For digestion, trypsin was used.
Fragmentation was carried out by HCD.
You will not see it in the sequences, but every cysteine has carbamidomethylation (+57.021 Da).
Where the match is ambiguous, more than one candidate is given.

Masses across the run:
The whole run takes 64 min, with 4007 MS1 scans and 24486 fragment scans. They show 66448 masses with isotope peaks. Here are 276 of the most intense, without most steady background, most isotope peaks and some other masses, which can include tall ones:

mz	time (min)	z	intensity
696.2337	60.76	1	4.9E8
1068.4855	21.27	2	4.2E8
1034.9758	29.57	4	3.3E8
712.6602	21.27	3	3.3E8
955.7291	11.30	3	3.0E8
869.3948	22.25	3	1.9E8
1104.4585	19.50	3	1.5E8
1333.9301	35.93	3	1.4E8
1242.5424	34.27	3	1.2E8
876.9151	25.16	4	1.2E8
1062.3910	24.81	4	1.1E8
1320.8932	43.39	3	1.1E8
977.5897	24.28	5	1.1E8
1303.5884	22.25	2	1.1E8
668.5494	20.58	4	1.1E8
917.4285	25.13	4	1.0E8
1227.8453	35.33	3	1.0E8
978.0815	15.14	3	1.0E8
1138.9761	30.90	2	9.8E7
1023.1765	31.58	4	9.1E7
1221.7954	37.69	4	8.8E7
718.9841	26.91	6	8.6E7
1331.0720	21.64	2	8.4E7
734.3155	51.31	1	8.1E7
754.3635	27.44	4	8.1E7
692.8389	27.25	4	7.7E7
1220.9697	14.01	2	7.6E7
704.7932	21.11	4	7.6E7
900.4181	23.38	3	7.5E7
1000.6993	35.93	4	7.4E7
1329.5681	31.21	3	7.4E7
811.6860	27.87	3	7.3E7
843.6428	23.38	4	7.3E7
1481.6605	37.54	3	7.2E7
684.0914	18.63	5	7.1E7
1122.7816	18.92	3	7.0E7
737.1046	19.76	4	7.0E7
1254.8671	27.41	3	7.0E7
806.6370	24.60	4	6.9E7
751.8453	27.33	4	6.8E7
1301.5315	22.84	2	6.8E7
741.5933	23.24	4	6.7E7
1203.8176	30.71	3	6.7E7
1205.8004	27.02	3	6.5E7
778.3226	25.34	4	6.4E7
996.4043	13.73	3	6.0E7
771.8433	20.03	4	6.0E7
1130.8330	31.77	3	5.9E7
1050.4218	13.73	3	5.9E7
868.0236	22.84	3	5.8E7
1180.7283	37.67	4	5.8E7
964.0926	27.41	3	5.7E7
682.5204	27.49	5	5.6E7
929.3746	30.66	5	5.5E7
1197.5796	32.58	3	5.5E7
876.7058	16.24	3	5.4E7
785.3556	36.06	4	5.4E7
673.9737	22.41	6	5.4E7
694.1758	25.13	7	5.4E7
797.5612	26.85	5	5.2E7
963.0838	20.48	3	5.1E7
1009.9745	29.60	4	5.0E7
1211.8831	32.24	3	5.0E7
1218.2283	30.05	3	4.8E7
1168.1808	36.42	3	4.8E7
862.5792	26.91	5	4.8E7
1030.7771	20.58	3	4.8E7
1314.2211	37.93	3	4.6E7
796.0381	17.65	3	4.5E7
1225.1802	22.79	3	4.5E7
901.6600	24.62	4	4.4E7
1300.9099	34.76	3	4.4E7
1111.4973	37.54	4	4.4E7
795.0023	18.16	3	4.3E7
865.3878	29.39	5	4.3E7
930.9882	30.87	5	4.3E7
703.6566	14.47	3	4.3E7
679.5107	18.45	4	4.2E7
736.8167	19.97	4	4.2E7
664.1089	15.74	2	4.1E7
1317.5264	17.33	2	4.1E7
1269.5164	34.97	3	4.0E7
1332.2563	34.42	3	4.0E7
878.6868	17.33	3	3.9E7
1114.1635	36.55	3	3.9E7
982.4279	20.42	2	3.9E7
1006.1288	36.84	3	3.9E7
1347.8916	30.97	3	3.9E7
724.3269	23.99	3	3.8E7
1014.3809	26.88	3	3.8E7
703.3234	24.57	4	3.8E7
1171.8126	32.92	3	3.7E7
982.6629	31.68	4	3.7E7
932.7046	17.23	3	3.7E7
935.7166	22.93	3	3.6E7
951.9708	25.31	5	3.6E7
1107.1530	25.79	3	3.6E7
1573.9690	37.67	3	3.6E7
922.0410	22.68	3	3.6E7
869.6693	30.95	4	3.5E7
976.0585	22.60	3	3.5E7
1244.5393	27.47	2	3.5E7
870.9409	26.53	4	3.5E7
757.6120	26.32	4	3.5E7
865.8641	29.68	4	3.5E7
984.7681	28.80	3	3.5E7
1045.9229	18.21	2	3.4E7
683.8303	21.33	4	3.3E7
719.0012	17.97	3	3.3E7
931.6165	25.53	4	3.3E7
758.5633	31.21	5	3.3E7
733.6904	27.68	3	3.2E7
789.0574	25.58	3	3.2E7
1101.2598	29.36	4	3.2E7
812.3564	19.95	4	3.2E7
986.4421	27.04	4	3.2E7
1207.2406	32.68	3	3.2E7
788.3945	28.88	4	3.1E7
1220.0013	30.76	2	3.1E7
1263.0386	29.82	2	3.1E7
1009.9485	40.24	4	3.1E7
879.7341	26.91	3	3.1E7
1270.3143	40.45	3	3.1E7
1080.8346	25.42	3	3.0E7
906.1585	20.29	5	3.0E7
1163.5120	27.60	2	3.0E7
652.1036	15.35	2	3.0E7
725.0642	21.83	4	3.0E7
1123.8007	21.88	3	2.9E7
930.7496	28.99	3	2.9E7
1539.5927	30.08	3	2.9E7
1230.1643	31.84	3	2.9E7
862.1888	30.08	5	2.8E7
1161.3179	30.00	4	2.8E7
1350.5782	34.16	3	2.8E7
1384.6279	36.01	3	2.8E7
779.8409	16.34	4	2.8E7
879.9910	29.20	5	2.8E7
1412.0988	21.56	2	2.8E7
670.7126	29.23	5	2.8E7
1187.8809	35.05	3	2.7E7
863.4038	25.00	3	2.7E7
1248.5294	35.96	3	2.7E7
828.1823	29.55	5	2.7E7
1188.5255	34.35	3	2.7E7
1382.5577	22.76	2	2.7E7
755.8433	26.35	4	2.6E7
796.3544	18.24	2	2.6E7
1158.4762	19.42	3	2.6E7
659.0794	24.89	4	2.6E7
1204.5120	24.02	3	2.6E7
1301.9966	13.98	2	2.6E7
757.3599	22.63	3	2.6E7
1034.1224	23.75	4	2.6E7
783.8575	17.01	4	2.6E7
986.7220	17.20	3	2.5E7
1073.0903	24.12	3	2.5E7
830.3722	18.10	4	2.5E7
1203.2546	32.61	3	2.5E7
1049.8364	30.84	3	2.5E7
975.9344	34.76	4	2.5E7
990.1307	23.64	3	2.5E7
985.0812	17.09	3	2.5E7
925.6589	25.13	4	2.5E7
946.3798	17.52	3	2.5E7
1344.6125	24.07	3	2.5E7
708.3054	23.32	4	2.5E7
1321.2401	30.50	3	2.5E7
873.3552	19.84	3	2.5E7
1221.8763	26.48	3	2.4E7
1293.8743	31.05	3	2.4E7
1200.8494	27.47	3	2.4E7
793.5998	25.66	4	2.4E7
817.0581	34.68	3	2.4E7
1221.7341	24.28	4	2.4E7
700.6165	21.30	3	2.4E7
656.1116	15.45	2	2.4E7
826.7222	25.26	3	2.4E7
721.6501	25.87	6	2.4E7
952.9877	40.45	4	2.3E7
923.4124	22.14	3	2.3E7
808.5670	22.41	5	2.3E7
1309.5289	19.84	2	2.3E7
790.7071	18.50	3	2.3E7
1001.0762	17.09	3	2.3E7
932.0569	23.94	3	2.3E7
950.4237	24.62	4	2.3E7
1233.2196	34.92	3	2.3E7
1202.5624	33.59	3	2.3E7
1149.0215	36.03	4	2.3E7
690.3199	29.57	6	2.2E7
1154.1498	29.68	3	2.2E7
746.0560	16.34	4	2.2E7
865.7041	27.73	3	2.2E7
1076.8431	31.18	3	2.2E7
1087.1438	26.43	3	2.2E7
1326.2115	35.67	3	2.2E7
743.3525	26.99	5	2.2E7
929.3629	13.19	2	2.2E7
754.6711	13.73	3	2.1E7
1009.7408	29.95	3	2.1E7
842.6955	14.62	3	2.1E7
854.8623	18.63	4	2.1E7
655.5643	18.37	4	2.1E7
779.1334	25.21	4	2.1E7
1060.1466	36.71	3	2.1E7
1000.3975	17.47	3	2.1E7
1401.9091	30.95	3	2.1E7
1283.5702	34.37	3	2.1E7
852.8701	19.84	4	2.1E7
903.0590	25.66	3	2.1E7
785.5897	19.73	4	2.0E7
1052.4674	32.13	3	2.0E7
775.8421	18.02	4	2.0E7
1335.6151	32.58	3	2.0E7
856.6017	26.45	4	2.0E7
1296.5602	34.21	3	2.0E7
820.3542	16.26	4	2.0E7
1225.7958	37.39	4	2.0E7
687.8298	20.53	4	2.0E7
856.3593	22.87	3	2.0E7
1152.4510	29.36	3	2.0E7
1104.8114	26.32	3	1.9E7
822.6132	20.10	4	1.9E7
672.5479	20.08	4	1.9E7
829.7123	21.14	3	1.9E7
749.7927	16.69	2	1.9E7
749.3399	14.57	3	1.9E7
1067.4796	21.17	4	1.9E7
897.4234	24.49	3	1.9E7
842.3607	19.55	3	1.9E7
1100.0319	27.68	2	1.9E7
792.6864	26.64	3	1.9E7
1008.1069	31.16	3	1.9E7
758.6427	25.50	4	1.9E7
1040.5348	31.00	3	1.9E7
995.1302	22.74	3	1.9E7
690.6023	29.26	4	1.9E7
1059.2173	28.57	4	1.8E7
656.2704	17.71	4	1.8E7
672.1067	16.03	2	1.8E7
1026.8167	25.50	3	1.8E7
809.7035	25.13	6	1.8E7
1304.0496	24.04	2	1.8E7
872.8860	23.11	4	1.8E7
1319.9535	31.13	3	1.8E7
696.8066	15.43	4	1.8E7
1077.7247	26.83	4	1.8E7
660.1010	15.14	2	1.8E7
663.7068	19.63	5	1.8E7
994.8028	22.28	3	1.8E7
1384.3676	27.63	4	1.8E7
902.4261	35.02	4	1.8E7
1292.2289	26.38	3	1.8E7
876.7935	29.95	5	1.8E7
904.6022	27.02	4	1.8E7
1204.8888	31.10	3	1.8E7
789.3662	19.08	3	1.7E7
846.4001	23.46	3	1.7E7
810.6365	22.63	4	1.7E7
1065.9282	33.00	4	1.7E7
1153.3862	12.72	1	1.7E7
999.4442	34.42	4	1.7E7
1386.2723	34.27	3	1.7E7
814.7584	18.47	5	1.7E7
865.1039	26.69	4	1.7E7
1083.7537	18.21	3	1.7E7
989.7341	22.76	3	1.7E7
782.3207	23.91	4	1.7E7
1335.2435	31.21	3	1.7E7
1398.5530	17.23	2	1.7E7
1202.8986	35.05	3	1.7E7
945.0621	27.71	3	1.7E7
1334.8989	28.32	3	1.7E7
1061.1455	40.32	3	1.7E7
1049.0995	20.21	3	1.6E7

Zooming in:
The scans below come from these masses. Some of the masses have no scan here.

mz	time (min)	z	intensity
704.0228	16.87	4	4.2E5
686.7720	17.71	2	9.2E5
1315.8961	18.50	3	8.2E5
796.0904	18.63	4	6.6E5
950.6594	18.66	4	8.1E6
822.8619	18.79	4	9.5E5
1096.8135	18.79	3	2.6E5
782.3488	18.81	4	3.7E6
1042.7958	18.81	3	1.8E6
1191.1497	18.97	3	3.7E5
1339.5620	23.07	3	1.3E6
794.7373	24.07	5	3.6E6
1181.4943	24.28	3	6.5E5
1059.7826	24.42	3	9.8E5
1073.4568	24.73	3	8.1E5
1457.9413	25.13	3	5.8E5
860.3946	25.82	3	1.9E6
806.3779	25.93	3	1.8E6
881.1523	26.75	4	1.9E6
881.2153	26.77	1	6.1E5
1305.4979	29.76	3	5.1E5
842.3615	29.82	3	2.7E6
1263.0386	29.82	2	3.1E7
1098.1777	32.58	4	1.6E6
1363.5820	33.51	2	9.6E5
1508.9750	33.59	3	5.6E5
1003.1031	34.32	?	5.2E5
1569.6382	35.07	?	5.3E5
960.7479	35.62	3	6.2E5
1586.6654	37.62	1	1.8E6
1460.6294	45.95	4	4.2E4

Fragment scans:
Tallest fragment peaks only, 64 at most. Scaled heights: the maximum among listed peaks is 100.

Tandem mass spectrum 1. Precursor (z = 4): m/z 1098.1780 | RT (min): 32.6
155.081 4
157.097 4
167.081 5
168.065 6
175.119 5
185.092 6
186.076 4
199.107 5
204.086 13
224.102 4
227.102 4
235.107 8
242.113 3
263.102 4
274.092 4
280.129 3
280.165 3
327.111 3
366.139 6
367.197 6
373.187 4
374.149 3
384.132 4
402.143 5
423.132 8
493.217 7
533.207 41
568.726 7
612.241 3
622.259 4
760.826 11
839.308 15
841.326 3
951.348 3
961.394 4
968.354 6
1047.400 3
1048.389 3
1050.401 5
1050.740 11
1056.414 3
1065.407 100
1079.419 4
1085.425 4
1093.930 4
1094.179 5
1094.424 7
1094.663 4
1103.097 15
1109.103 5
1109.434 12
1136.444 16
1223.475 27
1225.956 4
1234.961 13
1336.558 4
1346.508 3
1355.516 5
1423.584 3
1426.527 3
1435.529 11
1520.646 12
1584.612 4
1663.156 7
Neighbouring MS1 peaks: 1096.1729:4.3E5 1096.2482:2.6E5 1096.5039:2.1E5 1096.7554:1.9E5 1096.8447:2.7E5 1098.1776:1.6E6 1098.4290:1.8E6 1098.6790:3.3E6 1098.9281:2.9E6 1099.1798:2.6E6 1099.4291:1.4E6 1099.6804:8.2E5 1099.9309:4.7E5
ID: DFCPFQCPAHSHYELCGDSCPGSCPSLSAPEGCESACR [90%]
Assigned peaks: y(9) (1065.407); y(9)(2+) (533.207); y(11) (1223.475); y(10) (1136.444); y(7) (839.308); b(20)(2+) (1234.961); y(14) (1520.646); b(29)(3+) iso1 (1109.434); b(24)(2+) (1435.529); y(14)(2+) (760.826); b(3) (423.132); a(2) (235.107); precursor-17(4+) iso2 (1094.424); y(10)(2+) (568.726); b(29)(2+) (1663.156); y(4) (493.217); internal PS (185.092); y(8) (968.354); precursor-17(4+) iso1 (1094.179); y(1) (175.119); b(29)(3+) (1109.103); internal PS-18 (167.081); internal PE-28 (199.107); internal SCPG (402.143); b(23)(2+) (1355.516); internal PE (227.102); b(20)-18(2+) (1225.956); y(18)(2+) (961.394); internal PG (155.081); internal PFQ (373.187); internal PS-28 (157.097); b(2) (263.102); internal PGS-18 (224.102); y(12) (1336.558); y(5) (622.259); precursor-17(4+) (1093.930); b(28)(3+) (1085.425); b(23)-18(2+) (1346.508); b(27)(3+) (1056.414); y(9)-18 (1047.400); y(9)-17 (1048.389); y(11)(2+) (612.241); internal PGS (242.113); y(13) (1423.584); b(24)-18(2+) (1426.527)

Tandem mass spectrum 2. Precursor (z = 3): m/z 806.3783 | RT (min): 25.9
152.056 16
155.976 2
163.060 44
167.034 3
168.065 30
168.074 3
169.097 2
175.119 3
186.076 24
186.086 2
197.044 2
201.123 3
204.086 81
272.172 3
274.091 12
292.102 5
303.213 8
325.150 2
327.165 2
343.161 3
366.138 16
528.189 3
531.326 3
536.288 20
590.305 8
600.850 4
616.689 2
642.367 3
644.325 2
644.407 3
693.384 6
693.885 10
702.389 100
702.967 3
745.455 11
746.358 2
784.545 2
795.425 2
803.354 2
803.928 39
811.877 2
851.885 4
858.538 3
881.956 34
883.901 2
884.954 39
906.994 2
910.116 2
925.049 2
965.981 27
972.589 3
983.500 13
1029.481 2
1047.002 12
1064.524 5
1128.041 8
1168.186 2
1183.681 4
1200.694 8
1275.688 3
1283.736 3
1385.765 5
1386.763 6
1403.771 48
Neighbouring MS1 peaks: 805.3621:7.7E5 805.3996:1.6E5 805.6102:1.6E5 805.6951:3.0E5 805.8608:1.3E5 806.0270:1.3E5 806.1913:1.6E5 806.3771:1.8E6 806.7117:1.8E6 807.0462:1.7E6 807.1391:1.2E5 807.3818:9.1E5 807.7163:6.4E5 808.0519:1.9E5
ID: EVNITIIDRK carrying about 1216 Da of N-glycan of unsettled composition [90%]
Assigned peaks: Y1(2+) (702.389); HexNAc (204.086); Y1 (1403.771); Y2(2+) (803.928); Y3(2+) (884.954); HexNAc-2H2O (168.065); Y4(2+) (965.981); HexNAc-H2O (186.076); Y2(3+) (536.288); HexHexNAc (366.138); Y5(2+) (1047.002); y(6) (745.455); Y0 (1200.694); y(2) (303.213); Y3(3+) (590.305); Y0(2+) (600.850); a(2) (201.123); y(4) (531.326); b(3) (343.161); y(5) (644.407); y(8) (972.589); y(7) (858.538); Hex2HexNAc (528.189); Y4(3+) (644.325); b(3)-18 (325.150)

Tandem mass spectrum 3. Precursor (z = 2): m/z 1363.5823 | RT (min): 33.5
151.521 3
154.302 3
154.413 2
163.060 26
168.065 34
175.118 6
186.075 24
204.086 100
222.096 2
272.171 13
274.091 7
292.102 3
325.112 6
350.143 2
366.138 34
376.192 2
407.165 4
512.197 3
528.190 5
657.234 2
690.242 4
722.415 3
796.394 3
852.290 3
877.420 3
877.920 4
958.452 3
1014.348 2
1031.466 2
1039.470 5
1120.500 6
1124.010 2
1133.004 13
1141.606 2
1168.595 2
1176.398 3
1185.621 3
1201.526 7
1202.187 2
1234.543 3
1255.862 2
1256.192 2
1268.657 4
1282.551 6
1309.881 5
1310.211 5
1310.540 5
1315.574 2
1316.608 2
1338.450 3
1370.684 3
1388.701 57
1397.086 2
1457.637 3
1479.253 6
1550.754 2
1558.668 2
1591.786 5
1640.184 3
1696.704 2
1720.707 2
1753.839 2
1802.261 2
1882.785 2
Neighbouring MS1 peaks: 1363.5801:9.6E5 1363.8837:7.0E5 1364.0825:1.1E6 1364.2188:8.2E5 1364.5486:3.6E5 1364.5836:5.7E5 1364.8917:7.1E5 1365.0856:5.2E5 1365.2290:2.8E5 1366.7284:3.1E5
ID: SYNVTSVLFR with an N-glycan of about 1541 Da, composition not settled [90%]
Assigned peaks: HexNAc (204.086); Y1 (1388.701); HexNAc-2H2O (168.065); HexHexNAc (366.138); HexNAc-H2O (186.075); y(1) (175.118); Y5(2+) (1039.470); Y2 (1591.786); Hex2HexNAc (528.190); Y3(2+) iso1 (877.920); Y0 (1185.621); Y2(2+) (796.394); Y3(2+) (877.420); Y4(2+) (958.452); y(6) (722.415); Y3 (1753.839)

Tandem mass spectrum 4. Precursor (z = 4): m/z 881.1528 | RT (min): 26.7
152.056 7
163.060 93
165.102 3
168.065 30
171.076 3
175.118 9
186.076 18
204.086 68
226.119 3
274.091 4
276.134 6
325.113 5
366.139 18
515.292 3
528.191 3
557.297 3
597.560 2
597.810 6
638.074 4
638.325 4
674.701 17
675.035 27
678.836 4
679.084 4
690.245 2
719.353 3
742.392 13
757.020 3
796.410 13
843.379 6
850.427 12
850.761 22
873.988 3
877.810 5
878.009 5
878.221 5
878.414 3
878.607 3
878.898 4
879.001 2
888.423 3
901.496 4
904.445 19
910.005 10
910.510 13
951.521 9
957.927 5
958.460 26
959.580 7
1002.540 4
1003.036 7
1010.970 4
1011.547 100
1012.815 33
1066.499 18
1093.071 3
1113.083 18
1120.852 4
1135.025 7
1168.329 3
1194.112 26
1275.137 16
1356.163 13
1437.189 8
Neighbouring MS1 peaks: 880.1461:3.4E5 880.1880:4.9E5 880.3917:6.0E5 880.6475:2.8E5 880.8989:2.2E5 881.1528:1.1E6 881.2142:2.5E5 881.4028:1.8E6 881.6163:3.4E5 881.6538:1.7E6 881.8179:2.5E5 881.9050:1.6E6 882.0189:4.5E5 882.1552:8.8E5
ID: FQVN[Glycan:HexNAc2Hex8]NTRPPHVQLLR [90%]
Assigned peaks: Y1(2+) (1011.547); HexNAc (204.086); HexNAc-2H2O (168.065); Y1(3+) iso1 (675.035); Y3(2+) (1194.112); Y4(3+) iso1 (850.761); Y5(3+) (904.445); Y2(2+) (1113.083); HexNAc-H2O (186.076); HexHexNAc (366.139); Y1(3+) (674.701); Y4(2+) (1275.137); Y5(2+) (1356.163); Y3(3+) (796.410); Y0(2+) iso1 (910.510); Y2(3+) (742.392); Y4(3+) (850.427); Y0(2+) (910.005); y(1) (175.118); y(8) (959.580); Y3(4+) iso1 (597.810); b(2) (276.134); Y4(4+) (638.074); Y4(4+) iso1 (638.325); Hex2HexNAc (528.191); y(13)(3+) (515.292); Y3(4+) (597.560)

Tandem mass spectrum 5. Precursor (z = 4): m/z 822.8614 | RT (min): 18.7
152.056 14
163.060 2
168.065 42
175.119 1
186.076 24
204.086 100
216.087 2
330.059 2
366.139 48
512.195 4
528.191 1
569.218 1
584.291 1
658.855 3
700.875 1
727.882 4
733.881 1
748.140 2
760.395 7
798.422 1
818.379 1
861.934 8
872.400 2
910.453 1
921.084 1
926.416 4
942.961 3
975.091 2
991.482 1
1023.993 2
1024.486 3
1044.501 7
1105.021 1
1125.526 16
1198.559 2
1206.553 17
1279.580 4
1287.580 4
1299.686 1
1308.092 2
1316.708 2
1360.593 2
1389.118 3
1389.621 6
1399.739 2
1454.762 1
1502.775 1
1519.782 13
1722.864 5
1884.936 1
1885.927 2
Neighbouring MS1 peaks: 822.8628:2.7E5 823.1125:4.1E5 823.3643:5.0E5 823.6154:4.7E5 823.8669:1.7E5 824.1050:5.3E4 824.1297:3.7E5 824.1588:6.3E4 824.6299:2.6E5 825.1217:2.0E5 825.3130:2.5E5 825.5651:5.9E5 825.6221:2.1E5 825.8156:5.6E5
ID: KLN[Glycan:HexNAc5Hex5Fuc1]YTLSQGHR [90%]
Assigned peaks: HexNAc (204.086); HexHexNAc (366.139); HexNAc-2H2O (168.065); HexNAc-H2O (186.076); Y1 (1519.782); Y2(2+) (861.934); Y1(2+) (760.395); Y2 (1722.864); HexHexNAcFuc (512.195); Y4(2+) iso1 (1024.486); Y0(2+) (658.855); Y3(2+) (942.961); Y0 (1316.708); Y3 iso1 (1885.927); Y4(2+) (1023.993); y(1) (175.119); y(7) (798.422); Hex2HexNAc (528.191); Y5(2+) (1105.021); Y3 (1884.936); y(5) (584.291)

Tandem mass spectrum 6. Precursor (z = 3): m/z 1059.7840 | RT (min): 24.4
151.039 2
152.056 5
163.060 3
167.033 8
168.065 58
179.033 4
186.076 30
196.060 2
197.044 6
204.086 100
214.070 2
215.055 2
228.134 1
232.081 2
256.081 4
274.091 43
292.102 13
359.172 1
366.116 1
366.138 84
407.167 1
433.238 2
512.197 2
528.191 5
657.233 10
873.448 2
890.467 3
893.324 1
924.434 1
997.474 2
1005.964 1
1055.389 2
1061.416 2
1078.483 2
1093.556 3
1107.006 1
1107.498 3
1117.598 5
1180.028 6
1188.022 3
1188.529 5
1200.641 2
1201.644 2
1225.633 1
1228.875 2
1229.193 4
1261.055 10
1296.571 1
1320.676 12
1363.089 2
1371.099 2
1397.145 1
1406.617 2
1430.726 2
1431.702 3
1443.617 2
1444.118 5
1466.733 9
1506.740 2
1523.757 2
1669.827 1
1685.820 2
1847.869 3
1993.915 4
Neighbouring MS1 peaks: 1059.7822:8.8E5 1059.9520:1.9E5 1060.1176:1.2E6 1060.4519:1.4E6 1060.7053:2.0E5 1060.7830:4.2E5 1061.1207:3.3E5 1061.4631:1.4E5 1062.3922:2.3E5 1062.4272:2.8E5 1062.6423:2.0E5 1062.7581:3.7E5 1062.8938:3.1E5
ID: VQPFN[Glycan:HexNAc4Hex5Fuc1NeuAc1]VTQGK [90%]
Assigned peaks: HexNAc (204.086); HexHexNAc (366.138); HexNAc-2H2O (168.065); NeuAc-H2O (274.091); HexNAc-H2O (186.076); NeuAc (292.102); Y1 (1320.676); HexHexNAcNeuAc (657.233); Y1+Fuc (1466.733); Y0 (1117.598); Hex2HexNAc (528.191); Y4 (1847.869); y(8) (890.467); y(4) (433.238); Y2 (1523.757); HexHexNAcFuc (512.197); y(8)-17 (873.448); Y3 (1685.820); b(2) (228.134); internal PFN (359.172); Y4(2+) (924.434); Y2+Fuc (1669.827)

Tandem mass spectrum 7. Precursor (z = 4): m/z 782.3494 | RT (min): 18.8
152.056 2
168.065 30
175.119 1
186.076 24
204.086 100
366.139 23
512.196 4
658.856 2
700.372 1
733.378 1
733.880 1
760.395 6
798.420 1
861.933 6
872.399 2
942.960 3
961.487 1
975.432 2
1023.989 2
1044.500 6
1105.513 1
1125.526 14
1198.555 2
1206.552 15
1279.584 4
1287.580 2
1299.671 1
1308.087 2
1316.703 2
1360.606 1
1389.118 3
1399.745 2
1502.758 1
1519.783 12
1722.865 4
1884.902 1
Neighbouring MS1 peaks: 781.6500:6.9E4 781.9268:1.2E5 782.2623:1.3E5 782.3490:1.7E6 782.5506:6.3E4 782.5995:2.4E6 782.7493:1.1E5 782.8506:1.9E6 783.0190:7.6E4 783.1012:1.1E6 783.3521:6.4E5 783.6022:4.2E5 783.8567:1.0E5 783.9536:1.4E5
ID: KLN[Glycan:HexNAc5Hex4Fuc1]YTLSQGHR [90%]
Assigned peaks: HexNAc (204.086); HexNAc-2H2O (168.065); HexNAc-H2O (186.076); HexHexNAc (366.139); Y1 (1519.783); Y1(2+) (760.395); Y2(2+) (861.933); Y2 (1722.865); HexHexNAcFuc (512.196); Y3(2+) (942.960); Y0 (1316.703); Y4(2+) (1023.989); Y0(2+) (658.856); y(7) (798.420); Y3 (1884.902); y(1) (175.119); y(8) (961.487)

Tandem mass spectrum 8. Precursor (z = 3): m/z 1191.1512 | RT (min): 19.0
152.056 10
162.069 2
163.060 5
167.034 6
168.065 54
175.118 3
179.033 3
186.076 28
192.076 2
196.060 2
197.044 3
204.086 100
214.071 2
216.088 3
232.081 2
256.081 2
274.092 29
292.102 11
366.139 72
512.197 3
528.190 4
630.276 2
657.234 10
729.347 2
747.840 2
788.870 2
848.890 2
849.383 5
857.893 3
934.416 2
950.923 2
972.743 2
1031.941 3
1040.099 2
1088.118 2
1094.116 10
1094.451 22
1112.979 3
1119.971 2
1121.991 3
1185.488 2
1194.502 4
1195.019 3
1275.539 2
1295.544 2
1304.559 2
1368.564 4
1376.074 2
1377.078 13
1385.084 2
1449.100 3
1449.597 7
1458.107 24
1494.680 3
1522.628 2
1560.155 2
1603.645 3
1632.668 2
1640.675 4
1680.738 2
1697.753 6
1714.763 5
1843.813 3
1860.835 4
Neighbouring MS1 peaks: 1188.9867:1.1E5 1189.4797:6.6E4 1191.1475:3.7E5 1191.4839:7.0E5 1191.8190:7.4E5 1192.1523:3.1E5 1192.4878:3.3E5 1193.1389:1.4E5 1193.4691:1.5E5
ID: QPGEN[Glycan:HexNAc4Hex5Fuc1NeuAc1]GSIVTCGHR [90%]
Assigned peaks: HexNAc (204.086); HexHexNAc (366.139); HexNAc-2H2O (168.065); NeuAc-H2O (274.092); HexNAc-H2O (186.076); NeuAc (292.102); HexHexNAcNeuAc (657.234); Y1 (1714.763); Y1+Fuc (1860.835); Hex2HexNAc (528.190); HexHexNAcFuc (512.197); y(1) (175.118); Y1(2+) (857.893); y(5) (630.276); y(6) (729.347)

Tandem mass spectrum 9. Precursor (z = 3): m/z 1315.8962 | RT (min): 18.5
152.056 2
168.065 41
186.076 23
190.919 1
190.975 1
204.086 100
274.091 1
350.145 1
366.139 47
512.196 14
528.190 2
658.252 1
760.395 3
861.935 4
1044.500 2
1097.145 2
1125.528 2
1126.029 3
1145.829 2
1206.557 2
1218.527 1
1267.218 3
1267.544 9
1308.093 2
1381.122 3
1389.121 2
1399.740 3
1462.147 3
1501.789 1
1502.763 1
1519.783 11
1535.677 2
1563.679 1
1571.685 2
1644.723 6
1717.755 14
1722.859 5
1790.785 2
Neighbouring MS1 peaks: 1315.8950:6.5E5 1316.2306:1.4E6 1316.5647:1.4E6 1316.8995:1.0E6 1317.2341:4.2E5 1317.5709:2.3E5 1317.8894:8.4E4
ID: none found

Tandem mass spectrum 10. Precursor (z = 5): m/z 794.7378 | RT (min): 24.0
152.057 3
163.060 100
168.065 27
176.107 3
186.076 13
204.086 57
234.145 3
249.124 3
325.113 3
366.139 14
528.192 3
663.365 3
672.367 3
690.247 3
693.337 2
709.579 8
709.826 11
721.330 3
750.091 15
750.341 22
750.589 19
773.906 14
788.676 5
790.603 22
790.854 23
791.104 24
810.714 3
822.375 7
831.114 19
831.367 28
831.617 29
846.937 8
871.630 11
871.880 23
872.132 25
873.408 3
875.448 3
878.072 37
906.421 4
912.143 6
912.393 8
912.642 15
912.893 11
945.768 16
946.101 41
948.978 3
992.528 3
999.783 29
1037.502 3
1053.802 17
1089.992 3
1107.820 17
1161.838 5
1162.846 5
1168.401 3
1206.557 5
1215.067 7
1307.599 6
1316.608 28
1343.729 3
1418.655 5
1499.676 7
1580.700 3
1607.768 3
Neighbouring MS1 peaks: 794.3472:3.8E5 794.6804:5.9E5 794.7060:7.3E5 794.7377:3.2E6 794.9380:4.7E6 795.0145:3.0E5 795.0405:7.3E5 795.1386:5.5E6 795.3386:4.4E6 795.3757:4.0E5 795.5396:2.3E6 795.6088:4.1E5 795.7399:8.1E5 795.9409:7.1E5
ID: no reliable match

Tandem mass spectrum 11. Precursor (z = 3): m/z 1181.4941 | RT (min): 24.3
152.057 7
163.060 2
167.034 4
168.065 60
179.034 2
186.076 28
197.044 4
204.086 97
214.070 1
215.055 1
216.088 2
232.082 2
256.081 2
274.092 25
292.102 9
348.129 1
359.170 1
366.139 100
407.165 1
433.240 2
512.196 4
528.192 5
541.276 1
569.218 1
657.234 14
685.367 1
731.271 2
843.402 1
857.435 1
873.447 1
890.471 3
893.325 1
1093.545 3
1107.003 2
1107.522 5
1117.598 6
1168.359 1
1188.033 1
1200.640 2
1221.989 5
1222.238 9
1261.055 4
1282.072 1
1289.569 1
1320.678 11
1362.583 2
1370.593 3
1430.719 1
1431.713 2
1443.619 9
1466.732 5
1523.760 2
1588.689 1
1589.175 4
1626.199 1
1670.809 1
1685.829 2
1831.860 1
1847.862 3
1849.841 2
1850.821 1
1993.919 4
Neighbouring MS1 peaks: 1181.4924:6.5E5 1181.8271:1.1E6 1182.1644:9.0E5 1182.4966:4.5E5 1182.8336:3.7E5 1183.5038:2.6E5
ID: VQPFN[Glycan:HexNAc5Hex6Fuc1NeuAc1]VTQGK [90%]
Assigned peaks: HexHexNAc (366.139); HexNAc (204.086); HexNAc-2H2O (168.065); HexNAc-H2O (186.076); NeuAc-H2O (274.092); HexHexNAcNeuAc (657.234); Y1 (1320.678); NeuAc (292.102); Y0 (1117.598); Y1+Fuc (1466.732); Hex2HexNAc (528.192); HexHexNAcFuc (512.196); Y4 (1847.862); y(8) (890.471); Y3 (1685.829); Y2 (1523.760); y(4) (433.240); y(8)-17 (873.447); internal PFN (359.170); b(6) (685.367); Y3(2+) (843.402)

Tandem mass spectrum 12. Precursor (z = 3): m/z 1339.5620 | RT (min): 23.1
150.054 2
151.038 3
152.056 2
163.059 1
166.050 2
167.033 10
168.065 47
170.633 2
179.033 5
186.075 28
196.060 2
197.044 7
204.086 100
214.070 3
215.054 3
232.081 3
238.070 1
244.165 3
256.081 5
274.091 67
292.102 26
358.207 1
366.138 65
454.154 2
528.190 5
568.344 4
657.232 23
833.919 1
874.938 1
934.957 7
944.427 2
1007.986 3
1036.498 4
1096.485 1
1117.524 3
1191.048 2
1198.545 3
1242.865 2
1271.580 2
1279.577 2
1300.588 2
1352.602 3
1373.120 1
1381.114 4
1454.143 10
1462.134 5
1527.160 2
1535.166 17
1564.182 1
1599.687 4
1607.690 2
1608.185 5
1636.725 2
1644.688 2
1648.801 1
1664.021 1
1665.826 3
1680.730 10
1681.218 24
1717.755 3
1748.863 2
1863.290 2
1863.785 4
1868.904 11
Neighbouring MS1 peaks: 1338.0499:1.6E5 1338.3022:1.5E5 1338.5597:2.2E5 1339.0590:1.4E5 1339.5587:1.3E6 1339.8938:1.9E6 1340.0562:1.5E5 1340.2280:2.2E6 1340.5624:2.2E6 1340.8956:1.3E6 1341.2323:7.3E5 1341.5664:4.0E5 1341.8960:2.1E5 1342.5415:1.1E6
ID: VTGLN[Glycan:HexNAc4Hex5Fuc1NeuAc2]CTTNHPINPK [90%]
Assigned peaks: HexNAc (204.086); NeuAc-H2O (274.091); HexHexNAc (366.138); HexNAc-2H2O (168.065); HexNAc-H2O (186.075); NeuAc (292.102); HexHexNAcNeuAc (657.232); Y1 (1868.904); Y1(2+) (934.957); Hex2HexNAc (528.190); Y2(2+) (1036.498); y(5) (568.344); Y0 (1665.826); Y4(2+) (1198.545); Y1+Fuc(2+) (1007.986); Y3(2+) (1117.524); y(2) (244.165); Y5(2+) (1279.577); b(9)-17 (944.427); y(3) (358.207)

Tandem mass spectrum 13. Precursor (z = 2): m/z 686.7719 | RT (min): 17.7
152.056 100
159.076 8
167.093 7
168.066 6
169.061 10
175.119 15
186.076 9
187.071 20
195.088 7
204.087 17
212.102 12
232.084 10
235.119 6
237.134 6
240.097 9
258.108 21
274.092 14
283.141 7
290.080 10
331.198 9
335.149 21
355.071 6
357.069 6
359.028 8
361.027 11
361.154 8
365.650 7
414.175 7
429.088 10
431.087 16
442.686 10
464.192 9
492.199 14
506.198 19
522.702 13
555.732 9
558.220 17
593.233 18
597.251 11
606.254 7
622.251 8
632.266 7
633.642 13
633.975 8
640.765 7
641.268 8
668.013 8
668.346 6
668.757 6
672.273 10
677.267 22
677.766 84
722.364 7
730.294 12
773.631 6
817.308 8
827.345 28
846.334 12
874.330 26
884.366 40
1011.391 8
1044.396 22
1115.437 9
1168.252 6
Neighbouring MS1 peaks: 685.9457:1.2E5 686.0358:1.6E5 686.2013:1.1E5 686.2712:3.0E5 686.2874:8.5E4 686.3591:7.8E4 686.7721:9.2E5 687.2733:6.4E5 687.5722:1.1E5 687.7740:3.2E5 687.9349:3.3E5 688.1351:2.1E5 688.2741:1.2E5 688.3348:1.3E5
ID: EGAACGPHEECR [99%]
Assigned peaks: precursor-18(2+) (677.766); y(7) (884.366); y(6) (827.345); y(8) (1044.396); y(2) (335.149); b(3) (258.108); b(2) (187.071); y(4) (593.233); y(9)(2+) (558.220); y(1) (175.119); y(8)(2+) (522.702); y(5) (730.294); b(2)-18 (169.061); y(7)(2+) (442.686); internal EC (290.080); y(3) (464.192); b(3)-18 (240.097); y(9) (1115.437); y(11)(2+) (622.251); a(2) (159.076); y(6)(2+) (414.175); internal PH (235.119)

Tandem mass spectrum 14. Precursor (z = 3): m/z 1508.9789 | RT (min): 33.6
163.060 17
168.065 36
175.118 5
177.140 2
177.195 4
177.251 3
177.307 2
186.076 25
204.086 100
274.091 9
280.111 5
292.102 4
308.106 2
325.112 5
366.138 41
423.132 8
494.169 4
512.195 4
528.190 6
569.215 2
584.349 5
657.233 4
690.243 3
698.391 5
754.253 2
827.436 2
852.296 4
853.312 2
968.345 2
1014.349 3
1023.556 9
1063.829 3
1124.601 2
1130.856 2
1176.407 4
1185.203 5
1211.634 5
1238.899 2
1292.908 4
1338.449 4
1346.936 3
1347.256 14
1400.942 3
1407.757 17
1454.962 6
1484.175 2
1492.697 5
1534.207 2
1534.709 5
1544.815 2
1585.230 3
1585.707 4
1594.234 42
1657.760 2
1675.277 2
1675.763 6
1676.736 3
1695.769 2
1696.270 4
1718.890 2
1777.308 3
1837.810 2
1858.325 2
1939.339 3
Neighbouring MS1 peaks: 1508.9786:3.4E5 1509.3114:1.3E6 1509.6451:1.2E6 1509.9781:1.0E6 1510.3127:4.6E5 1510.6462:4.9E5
ID: CFDAMEVDALNSSHPVSTPVENPAQIR with an N-glycan of about 1541 Da, composition not settled [90%]
Assigned peaks: HexNAc (204.086); Y1(2+) (1594.234); HexHexNAc (366.138); HexNAc-2H2O (168.065); HexNAc-H2O (186.076); y(13) (1407.757); y(9) (1023.556); b(3) (423.132); Hex2HexNAc (528.190); y(5) (584.349); y(11) (1211.634); y(1) (175.118); y(6) (698.391); Y0(2+) (1492.697); a(2) (280.111); Y5(3+) (1292.908); Y2(2+) iso1 (1696.270); b(4) (494.169); b(8) (968.345); b(7) (853.312); y(14) (1544.815); y(7) (827.436); Y2(3+) (1130.856); b(6) (754.253); y(10) (1124.601); Y2(2+) (1695.769); y(16) (1718.890); b(2) (308.106)

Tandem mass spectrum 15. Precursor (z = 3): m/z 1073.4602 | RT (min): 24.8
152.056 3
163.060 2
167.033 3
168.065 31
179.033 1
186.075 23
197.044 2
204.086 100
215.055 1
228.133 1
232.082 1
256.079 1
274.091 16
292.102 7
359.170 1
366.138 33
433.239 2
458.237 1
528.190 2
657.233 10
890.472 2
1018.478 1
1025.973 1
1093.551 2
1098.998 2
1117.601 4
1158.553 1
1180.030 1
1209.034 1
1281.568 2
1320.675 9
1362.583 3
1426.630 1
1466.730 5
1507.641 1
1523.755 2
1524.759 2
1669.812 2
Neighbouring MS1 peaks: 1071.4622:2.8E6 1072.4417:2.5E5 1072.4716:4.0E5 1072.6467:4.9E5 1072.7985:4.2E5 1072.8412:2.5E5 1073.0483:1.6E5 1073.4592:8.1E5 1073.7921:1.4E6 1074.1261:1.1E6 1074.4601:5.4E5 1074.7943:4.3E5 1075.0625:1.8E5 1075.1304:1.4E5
ID: VQPFN[Glycan:HexNAc5Hex4Fuc1NeuAc1]VTQGK [90%]
Assigned peaks: HexNAc (204.086); HexHexNAc (366.138); HexNAc-2H2O (168.065); HexNAc-H2O (186.075); NeuAc-H2O (274.091); HexHexNAcNeuAc (657.233); Y1 (1320.675); NeuAc (292.102); Y1+Fuc (1466.730); Y0 (1117.601); Y2 iso1 (1524.759); Y2 (1523.755); Hex2HexNAc (528.190); y(8) (890.472); Y2+Fuc (1669.812); y(4) (433.239); internal PFNV (458.237); b(2) (228.133); internal PFN (359.170)

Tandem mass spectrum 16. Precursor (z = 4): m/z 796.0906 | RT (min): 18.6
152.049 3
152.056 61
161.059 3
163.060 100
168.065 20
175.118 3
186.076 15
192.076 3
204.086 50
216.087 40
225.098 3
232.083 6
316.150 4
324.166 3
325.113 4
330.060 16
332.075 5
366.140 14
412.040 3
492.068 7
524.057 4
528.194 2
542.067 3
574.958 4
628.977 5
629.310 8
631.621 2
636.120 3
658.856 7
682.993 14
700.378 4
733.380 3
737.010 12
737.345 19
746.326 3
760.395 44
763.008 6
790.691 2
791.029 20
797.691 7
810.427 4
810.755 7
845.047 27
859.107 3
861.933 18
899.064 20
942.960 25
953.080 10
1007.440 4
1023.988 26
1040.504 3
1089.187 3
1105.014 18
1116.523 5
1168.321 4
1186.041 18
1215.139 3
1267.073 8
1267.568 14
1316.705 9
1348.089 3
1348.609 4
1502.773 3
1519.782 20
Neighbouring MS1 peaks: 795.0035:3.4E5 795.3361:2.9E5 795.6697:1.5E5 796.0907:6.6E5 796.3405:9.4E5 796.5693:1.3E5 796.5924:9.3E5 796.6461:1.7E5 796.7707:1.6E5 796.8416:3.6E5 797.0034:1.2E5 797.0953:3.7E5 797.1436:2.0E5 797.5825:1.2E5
ID: unidentified

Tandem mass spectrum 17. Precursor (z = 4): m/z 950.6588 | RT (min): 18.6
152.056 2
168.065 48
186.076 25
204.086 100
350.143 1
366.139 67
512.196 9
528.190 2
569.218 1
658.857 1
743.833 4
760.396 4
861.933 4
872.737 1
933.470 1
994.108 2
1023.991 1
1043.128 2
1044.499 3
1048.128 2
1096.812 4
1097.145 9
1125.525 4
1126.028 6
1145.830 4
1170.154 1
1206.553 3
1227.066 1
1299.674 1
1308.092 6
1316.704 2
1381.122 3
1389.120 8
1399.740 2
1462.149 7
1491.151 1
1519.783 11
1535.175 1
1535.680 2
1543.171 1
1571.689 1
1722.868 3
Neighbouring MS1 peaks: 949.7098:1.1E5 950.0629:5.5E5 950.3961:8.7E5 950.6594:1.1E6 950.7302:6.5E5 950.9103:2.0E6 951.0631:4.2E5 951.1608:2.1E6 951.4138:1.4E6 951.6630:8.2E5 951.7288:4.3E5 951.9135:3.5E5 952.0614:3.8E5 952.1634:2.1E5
ID: no peptide assigned

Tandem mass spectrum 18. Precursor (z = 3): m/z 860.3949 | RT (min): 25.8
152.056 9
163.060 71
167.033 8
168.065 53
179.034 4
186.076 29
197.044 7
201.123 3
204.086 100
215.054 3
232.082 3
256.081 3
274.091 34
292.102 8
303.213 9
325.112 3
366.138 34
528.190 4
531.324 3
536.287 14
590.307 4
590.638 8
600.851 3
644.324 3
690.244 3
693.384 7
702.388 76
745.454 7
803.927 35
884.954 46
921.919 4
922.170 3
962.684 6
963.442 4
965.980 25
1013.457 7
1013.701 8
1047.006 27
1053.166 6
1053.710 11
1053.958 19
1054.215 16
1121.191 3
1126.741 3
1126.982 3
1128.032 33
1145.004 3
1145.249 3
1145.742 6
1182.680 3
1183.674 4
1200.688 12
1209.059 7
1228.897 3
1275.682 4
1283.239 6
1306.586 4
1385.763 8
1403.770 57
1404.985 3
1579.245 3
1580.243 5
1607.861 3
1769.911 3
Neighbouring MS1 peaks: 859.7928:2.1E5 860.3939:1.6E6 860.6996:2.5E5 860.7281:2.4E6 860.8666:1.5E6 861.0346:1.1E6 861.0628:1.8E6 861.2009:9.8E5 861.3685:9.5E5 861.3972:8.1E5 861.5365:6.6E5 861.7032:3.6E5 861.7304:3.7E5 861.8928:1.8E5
ID: EVNITIIDRK carrying about 1378 Da of N-glycan of unsettled composition [90%]
Assigned peaks: HexNAc (204.086); Y1(2+) (702.388); Y1 (1403.770); HexNAc-2H2O (168.065); Y3(2+) (884.954); Y2(2+) (803.927); HexHexNAc (366.138); HexNAc-H2O (186.076); Y5(2+) (1047.006); Y4(2+) (965.980); Y2(3+) (536.287); Y0 (1200.688); y(2) (303.213); Y3(3+) iso1 (590.638); y(6) (745.454); Y3(3+) (590.307); Hex2HexNAc (528.190); a(2) (201.123); y(4) (531.324); Y0(2+) (600.851); Y4(3+) (644.324)

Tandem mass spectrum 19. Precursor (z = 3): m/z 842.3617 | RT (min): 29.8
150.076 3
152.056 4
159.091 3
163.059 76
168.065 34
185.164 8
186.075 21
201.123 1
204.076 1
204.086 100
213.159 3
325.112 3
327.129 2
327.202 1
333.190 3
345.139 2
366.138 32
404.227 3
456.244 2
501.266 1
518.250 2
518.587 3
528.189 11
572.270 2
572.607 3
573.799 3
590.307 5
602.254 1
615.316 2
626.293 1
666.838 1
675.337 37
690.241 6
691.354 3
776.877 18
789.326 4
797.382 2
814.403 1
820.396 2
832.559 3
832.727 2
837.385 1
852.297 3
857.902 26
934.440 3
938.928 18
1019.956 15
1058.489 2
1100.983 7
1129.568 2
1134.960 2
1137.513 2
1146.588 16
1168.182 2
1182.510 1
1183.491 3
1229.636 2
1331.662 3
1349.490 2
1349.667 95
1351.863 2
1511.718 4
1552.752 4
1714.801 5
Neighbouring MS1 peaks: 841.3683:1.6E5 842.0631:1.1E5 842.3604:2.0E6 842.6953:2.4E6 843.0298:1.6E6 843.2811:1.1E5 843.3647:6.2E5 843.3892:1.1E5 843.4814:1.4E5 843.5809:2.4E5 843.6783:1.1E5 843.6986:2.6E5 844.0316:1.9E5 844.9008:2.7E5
ID: VIN[Glycan:HexNAc2Hex6]ETWAWK [90%]
Assigned peaks: HexNAc (204.086); Y1 (1349.667); Y1(2+) (675.337); HexNAc-2H2O (168.065); HexHexNAc (366.138); Y3(2+) (857.902); HexNAc-H2O (186.075); Y4(2+) (938.928); Y2(2+) (776.877); Y0 (1146.588); Y5(2+) (1019.956); Hex2HexNAc (528.189); a(2) (185.164); Y3 (1714.801); y(4) (590.307); Y2 (1552.752); y(5) (691.354); y(3) (404.227); y(2) (333.190); y(7) (934.440); b(2) (213.159); Y3(3+) iso1 (572.607); Y0(2+) (573.799); imm(W) (159.091); b(4) (456.244); internal NET (345.139); b(7)-17 (797.382); Y3(3+) (572.270); y(6) (820.396); internal NET-18 (327.129); Y2(3+) (518.250); Y4(3+) (626.293); b(7) (814.403); b(3) (327.202)

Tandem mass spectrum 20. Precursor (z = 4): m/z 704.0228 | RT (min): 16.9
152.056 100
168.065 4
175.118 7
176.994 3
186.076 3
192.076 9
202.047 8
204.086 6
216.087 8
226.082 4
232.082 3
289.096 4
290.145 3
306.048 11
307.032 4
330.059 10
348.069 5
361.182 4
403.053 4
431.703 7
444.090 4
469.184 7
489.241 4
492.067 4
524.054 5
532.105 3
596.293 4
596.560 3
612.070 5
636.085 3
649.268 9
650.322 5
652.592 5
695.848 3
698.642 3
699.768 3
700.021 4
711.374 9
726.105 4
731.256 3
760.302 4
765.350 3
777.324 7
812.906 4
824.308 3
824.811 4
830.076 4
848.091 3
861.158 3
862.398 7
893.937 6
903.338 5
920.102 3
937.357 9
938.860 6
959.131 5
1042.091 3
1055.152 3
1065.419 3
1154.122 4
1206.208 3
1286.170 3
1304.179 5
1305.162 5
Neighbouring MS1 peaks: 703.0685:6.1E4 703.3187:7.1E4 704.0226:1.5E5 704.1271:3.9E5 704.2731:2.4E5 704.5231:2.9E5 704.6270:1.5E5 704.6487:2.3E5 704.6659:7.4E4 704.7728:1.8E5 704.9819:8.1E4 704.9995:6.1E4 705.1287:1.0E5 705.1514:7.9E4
ID: ESCPCHPHGQCEPATGACQCQADR [90%]
Assigned peaks: y(5) (649.268); y(7) (937.357); y(1) (175.118); y(6) (777.324); y(7)(2+) (469.184); b(17)(2+) (938.860); b(16)(2+) (903.338); y(4) (489.241); y(3) (361.182); b(14)(2+) iso1 (824.811); y(6)-17 (760.302); precursor-17(4+) iso1 (700.021); y(2) (290.145); precursor-17(4+) (699.768); y(9) (1065.419); b(12)-18(2+) (731.256); b(14)(2+) (824.308)

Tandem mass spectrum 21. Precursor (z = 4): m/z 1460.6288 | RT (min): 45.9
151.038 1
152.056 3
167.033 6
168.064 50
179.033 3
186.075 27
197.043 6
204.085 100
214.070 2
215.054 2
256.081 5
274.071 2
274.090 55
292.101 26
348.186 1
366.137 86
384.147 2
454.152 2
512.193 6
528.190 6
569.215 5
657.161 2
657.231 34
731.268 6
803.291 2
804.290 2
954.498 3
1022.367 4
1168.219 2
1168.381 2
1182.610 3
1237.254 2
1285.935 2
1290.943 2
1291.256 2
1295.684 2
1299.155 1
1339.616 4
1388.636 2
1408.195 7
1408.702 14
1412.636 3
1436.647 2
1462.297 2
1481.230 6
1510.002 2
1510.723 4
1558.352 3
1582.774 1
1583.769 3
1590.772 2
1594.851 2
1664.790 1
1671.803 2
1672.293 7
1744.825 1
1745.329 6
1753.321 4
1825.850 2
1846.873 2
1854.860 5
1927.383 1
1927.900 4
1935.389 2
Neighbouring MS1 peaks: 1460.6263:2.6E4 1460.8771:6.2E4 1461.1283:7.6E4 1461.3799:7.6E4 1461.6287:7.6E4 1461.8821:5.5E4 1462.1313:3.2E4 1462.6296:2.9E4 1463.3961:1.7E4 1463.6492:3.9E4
ID: AFENVTDLQWLILDHNLLENSK plus an N-glycan near 3227 Da; its composition is open [90%]
Assigned peaks: HexNAc (204.085); HexHexNAc (366.137); NeuAc-H2O (274.090); HexNAc-2H2O (168.064); HexHexNAcNeuAc (657.231); HexNAc-H2O (186.075); NeuAc (292.101); Y1(2+) iso1 (1408.702); Y4(2+) iso1 (1672.293); Y1(2+) (1408.195); Hex2HexNAc (528.190); Y1+Fuc(2+) (1481.230); HexHexNAcFuc (512.193); y(8) (954.498); y(10) (1182.610); Y3(2+) (1590.772); y(13) (1594.851); Y4(2+) (1671.803); y(11) (1295.684); y(3) (348.186); Y2+Fuc(2+) (1582.774)

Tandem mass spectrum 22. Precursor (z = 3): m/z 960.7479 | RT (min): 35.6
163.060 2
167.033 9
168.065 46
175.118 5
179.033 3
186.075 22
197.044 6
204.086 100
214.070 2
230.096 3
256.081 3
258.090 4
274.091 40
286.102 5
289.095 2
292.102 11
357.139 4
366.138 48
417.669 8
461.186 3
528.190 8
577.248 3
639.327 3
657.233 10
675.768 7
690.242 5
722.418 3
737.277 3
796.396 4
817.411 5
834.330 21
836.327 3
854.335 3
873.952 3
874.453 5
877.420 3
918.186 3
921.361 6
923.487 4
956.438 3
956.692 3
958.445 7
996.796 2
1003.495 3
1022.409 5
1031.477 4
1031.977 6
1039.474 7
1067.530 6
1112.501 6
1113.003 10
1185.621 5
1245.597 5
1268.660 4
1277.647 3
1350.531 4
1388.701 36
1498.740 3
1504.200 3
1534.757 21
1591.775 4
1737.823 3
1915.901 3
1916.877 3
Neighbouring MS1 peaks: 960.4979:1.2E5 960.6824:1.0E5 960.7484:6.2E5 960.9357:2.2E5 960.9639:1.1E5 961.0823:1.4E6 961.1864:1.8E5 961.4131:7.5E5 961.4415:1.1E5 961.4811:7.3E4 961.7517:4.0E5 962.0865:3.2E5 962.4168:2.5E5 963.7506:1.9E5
ID: SYN[Glycan:HexNAc3Hex4Fuc1NeuAc1]VTSVLFR [90%]
Assigned peaks: HexNAc (204.086); HexHexNAc (366.138); HexNAc-2H2O (168.065); NeuAc-H2O (274.091); Y1 (1388.701); HexNAc-H2O (186.075); Y1+Fuc (1534.757); NeuAc (292.102); HexHexNAcNeuAc (657.233); Hex2HexNAc (528.190); Y5(2+) (1039.474); Y4(2+) (958.445); Y0 (1185.621); y(1) (175.118); Y2 (1591.775); Y2(2+) (796.396); Y3(2+) (877.420); y(6) (722.418); Y4 (1915.901); Y2+Fuc (1737.823)

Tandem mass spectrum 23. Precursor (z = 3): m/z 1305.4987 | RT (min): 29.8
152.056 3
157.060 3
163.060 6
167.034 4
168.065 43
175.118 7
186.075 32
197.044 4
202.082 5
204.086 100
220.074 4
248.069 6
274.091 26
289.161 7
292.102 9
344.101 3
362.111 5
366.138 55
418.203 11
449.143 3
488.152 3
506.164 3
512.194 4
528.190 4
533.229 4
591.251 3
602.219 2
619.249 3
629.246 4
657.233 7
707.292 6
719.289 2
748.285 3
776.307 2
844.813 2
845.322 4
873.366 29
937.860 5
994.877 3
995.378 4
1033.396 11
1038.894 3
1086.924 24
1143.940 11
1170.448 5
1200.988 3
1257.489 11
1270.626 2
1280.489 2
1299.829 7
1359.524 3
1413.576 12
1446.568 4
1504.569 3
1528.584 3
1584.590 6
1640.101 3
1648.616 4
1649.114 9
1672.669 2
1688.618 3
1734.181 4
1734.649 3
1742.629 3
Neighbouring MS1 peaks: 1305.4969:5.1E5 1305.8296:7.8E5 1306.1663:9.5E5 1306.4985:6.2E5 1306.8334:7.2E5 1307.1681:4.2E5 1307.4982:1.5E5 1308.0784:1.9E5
ID: CSNSGIECDSSGTCINPSNWCDGVSHCPGGEDENR [99%]
Assigned peaks: y(8) (873.366); y(19)(2+) (1086.924); y(13) (1413.576); y(9) (1033.396); y(20)(2+) (1143.940); y(11) (1257.489); y(3) (418.203); y(29)(2+) iso1 (1649.114); precursor-17(3+) (1299.829); y(1) (175.118); y(2) (289.161); y(13)(2+) (707.292); b(2) (248.069); b(3) (362.111); y(16)(2+) (937.860); y(10) (1170.448); y(4) (533.229); y(11)(2+) (629.246); y(26)(2+) (1446.568); y(17)(2+) iso1 (995.378); a(2) (220.074); y(15)(2+) iso1 (845.322); y(29)(2+) (1648.616); b(3)-18 (344.101); b(16) (1742.629); b(6) (619.249); b(4) (449.143); y(24)(2+) (1359.524); a(6) (591.251); b(5) (506.164); y(17)(2+) (994.877); y(15) (1688.618); b(5)-18 (488.152); y(29)-17(2+) (1640.101); b(7) (748.285); y(14) (1528.584); y(6) (719.289); y(22)(2+) (1280.489); y(15)(2+) (844.813); b(6)-17 (602.219); y(7) (776.307)

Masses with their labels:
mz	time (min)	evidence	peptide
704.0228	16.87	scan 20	ESCPCHPHGQCEPATGACQCQADR
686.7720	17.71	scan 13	EGAACGPHEECR
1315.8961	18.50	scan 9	not assigned
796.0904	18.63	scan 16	not assigned
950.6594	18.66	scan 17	not assigned
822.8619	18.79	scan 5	KLN[Glycan:HexNAc5Hex5Fuc1]YTLSQGHR
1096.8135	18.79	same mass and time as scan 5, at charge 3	KLN[Glycan:HexNAc5Hex5Fuc1]YTLSQGHR
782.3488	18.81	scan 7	KLN[Glycan:HexNAc5Hex4Fuc1]YTLSQGHR
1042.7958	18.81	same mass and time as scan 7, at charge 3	KLN[Glycan:HexNAc5Hex4Fuc1]YTLSQGHR
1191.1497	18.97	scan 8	QPGEN[Glycan:HexNAc4Hex5Fuc1NeuAc1]GSIVTCGHR
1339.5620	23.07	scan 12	VTGLN[Glycan:HexNAc4Hex5Fuc1NeuAc2]CTTNHPINPK
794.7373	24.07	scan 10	not assigned
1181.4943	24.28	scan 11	VQPFN[Glycan:HexNAc5Hex6Fuc1NeuAc1]VTQGK
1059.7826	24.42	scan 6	VQPFN[Glycan:HexNAc4Hex5Fuc1NeuAc1]VTQGK
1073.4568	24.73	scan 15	VQPFN[Glycan:HexNAc5Hex4Fuc1NeuAc1]VTQGK
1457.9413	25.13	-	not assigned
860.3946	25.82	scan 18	EVNITIIDRK plus an N-glycan near 1378 Da; its composition is open
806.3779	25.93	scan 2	EVNITIIDRK carrying about 1216 Da of N-glycan of unsettled composition
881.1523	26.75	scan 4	FQVN[Glycan:HexNAc2Hex8]NTRPPHVQLLR
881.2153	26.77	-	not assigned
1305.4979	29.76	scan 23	CSNSGIECDSSGTCINPSNWCDGVSHCPGGEDENR
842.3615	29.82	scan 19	VIN[Glycan:HexNAc2Hex6]ETWAWK
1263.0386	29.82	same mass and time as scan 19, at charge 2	VIN[Glycan:HexNAc2Hex6]ETWAWK
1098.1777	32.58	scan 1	DFCPFQCPAHSHYELCGDSCPGSCPSLSAPEGCESACR
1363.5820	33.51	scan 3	SYNVTSVLFR carrying about 1541 Da of N-glycan of unsettled composition
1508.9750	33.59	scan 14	CFDAMEVDALNSSHPVSTPVENPAQIR, glycosylated (about 1541 Da of glycan, composition uncertain)
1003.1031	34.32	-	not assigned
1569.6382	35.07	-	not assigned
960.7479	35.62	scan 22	SYN[Glycan:HexNAc3Hex4Fuc1NeuAc1]VTSVLFR
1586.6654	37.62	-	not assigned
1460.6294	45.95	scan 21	AFENVTDLQWLILDHNLLENSK plus an N-glycan near 3227 Da; its composition is open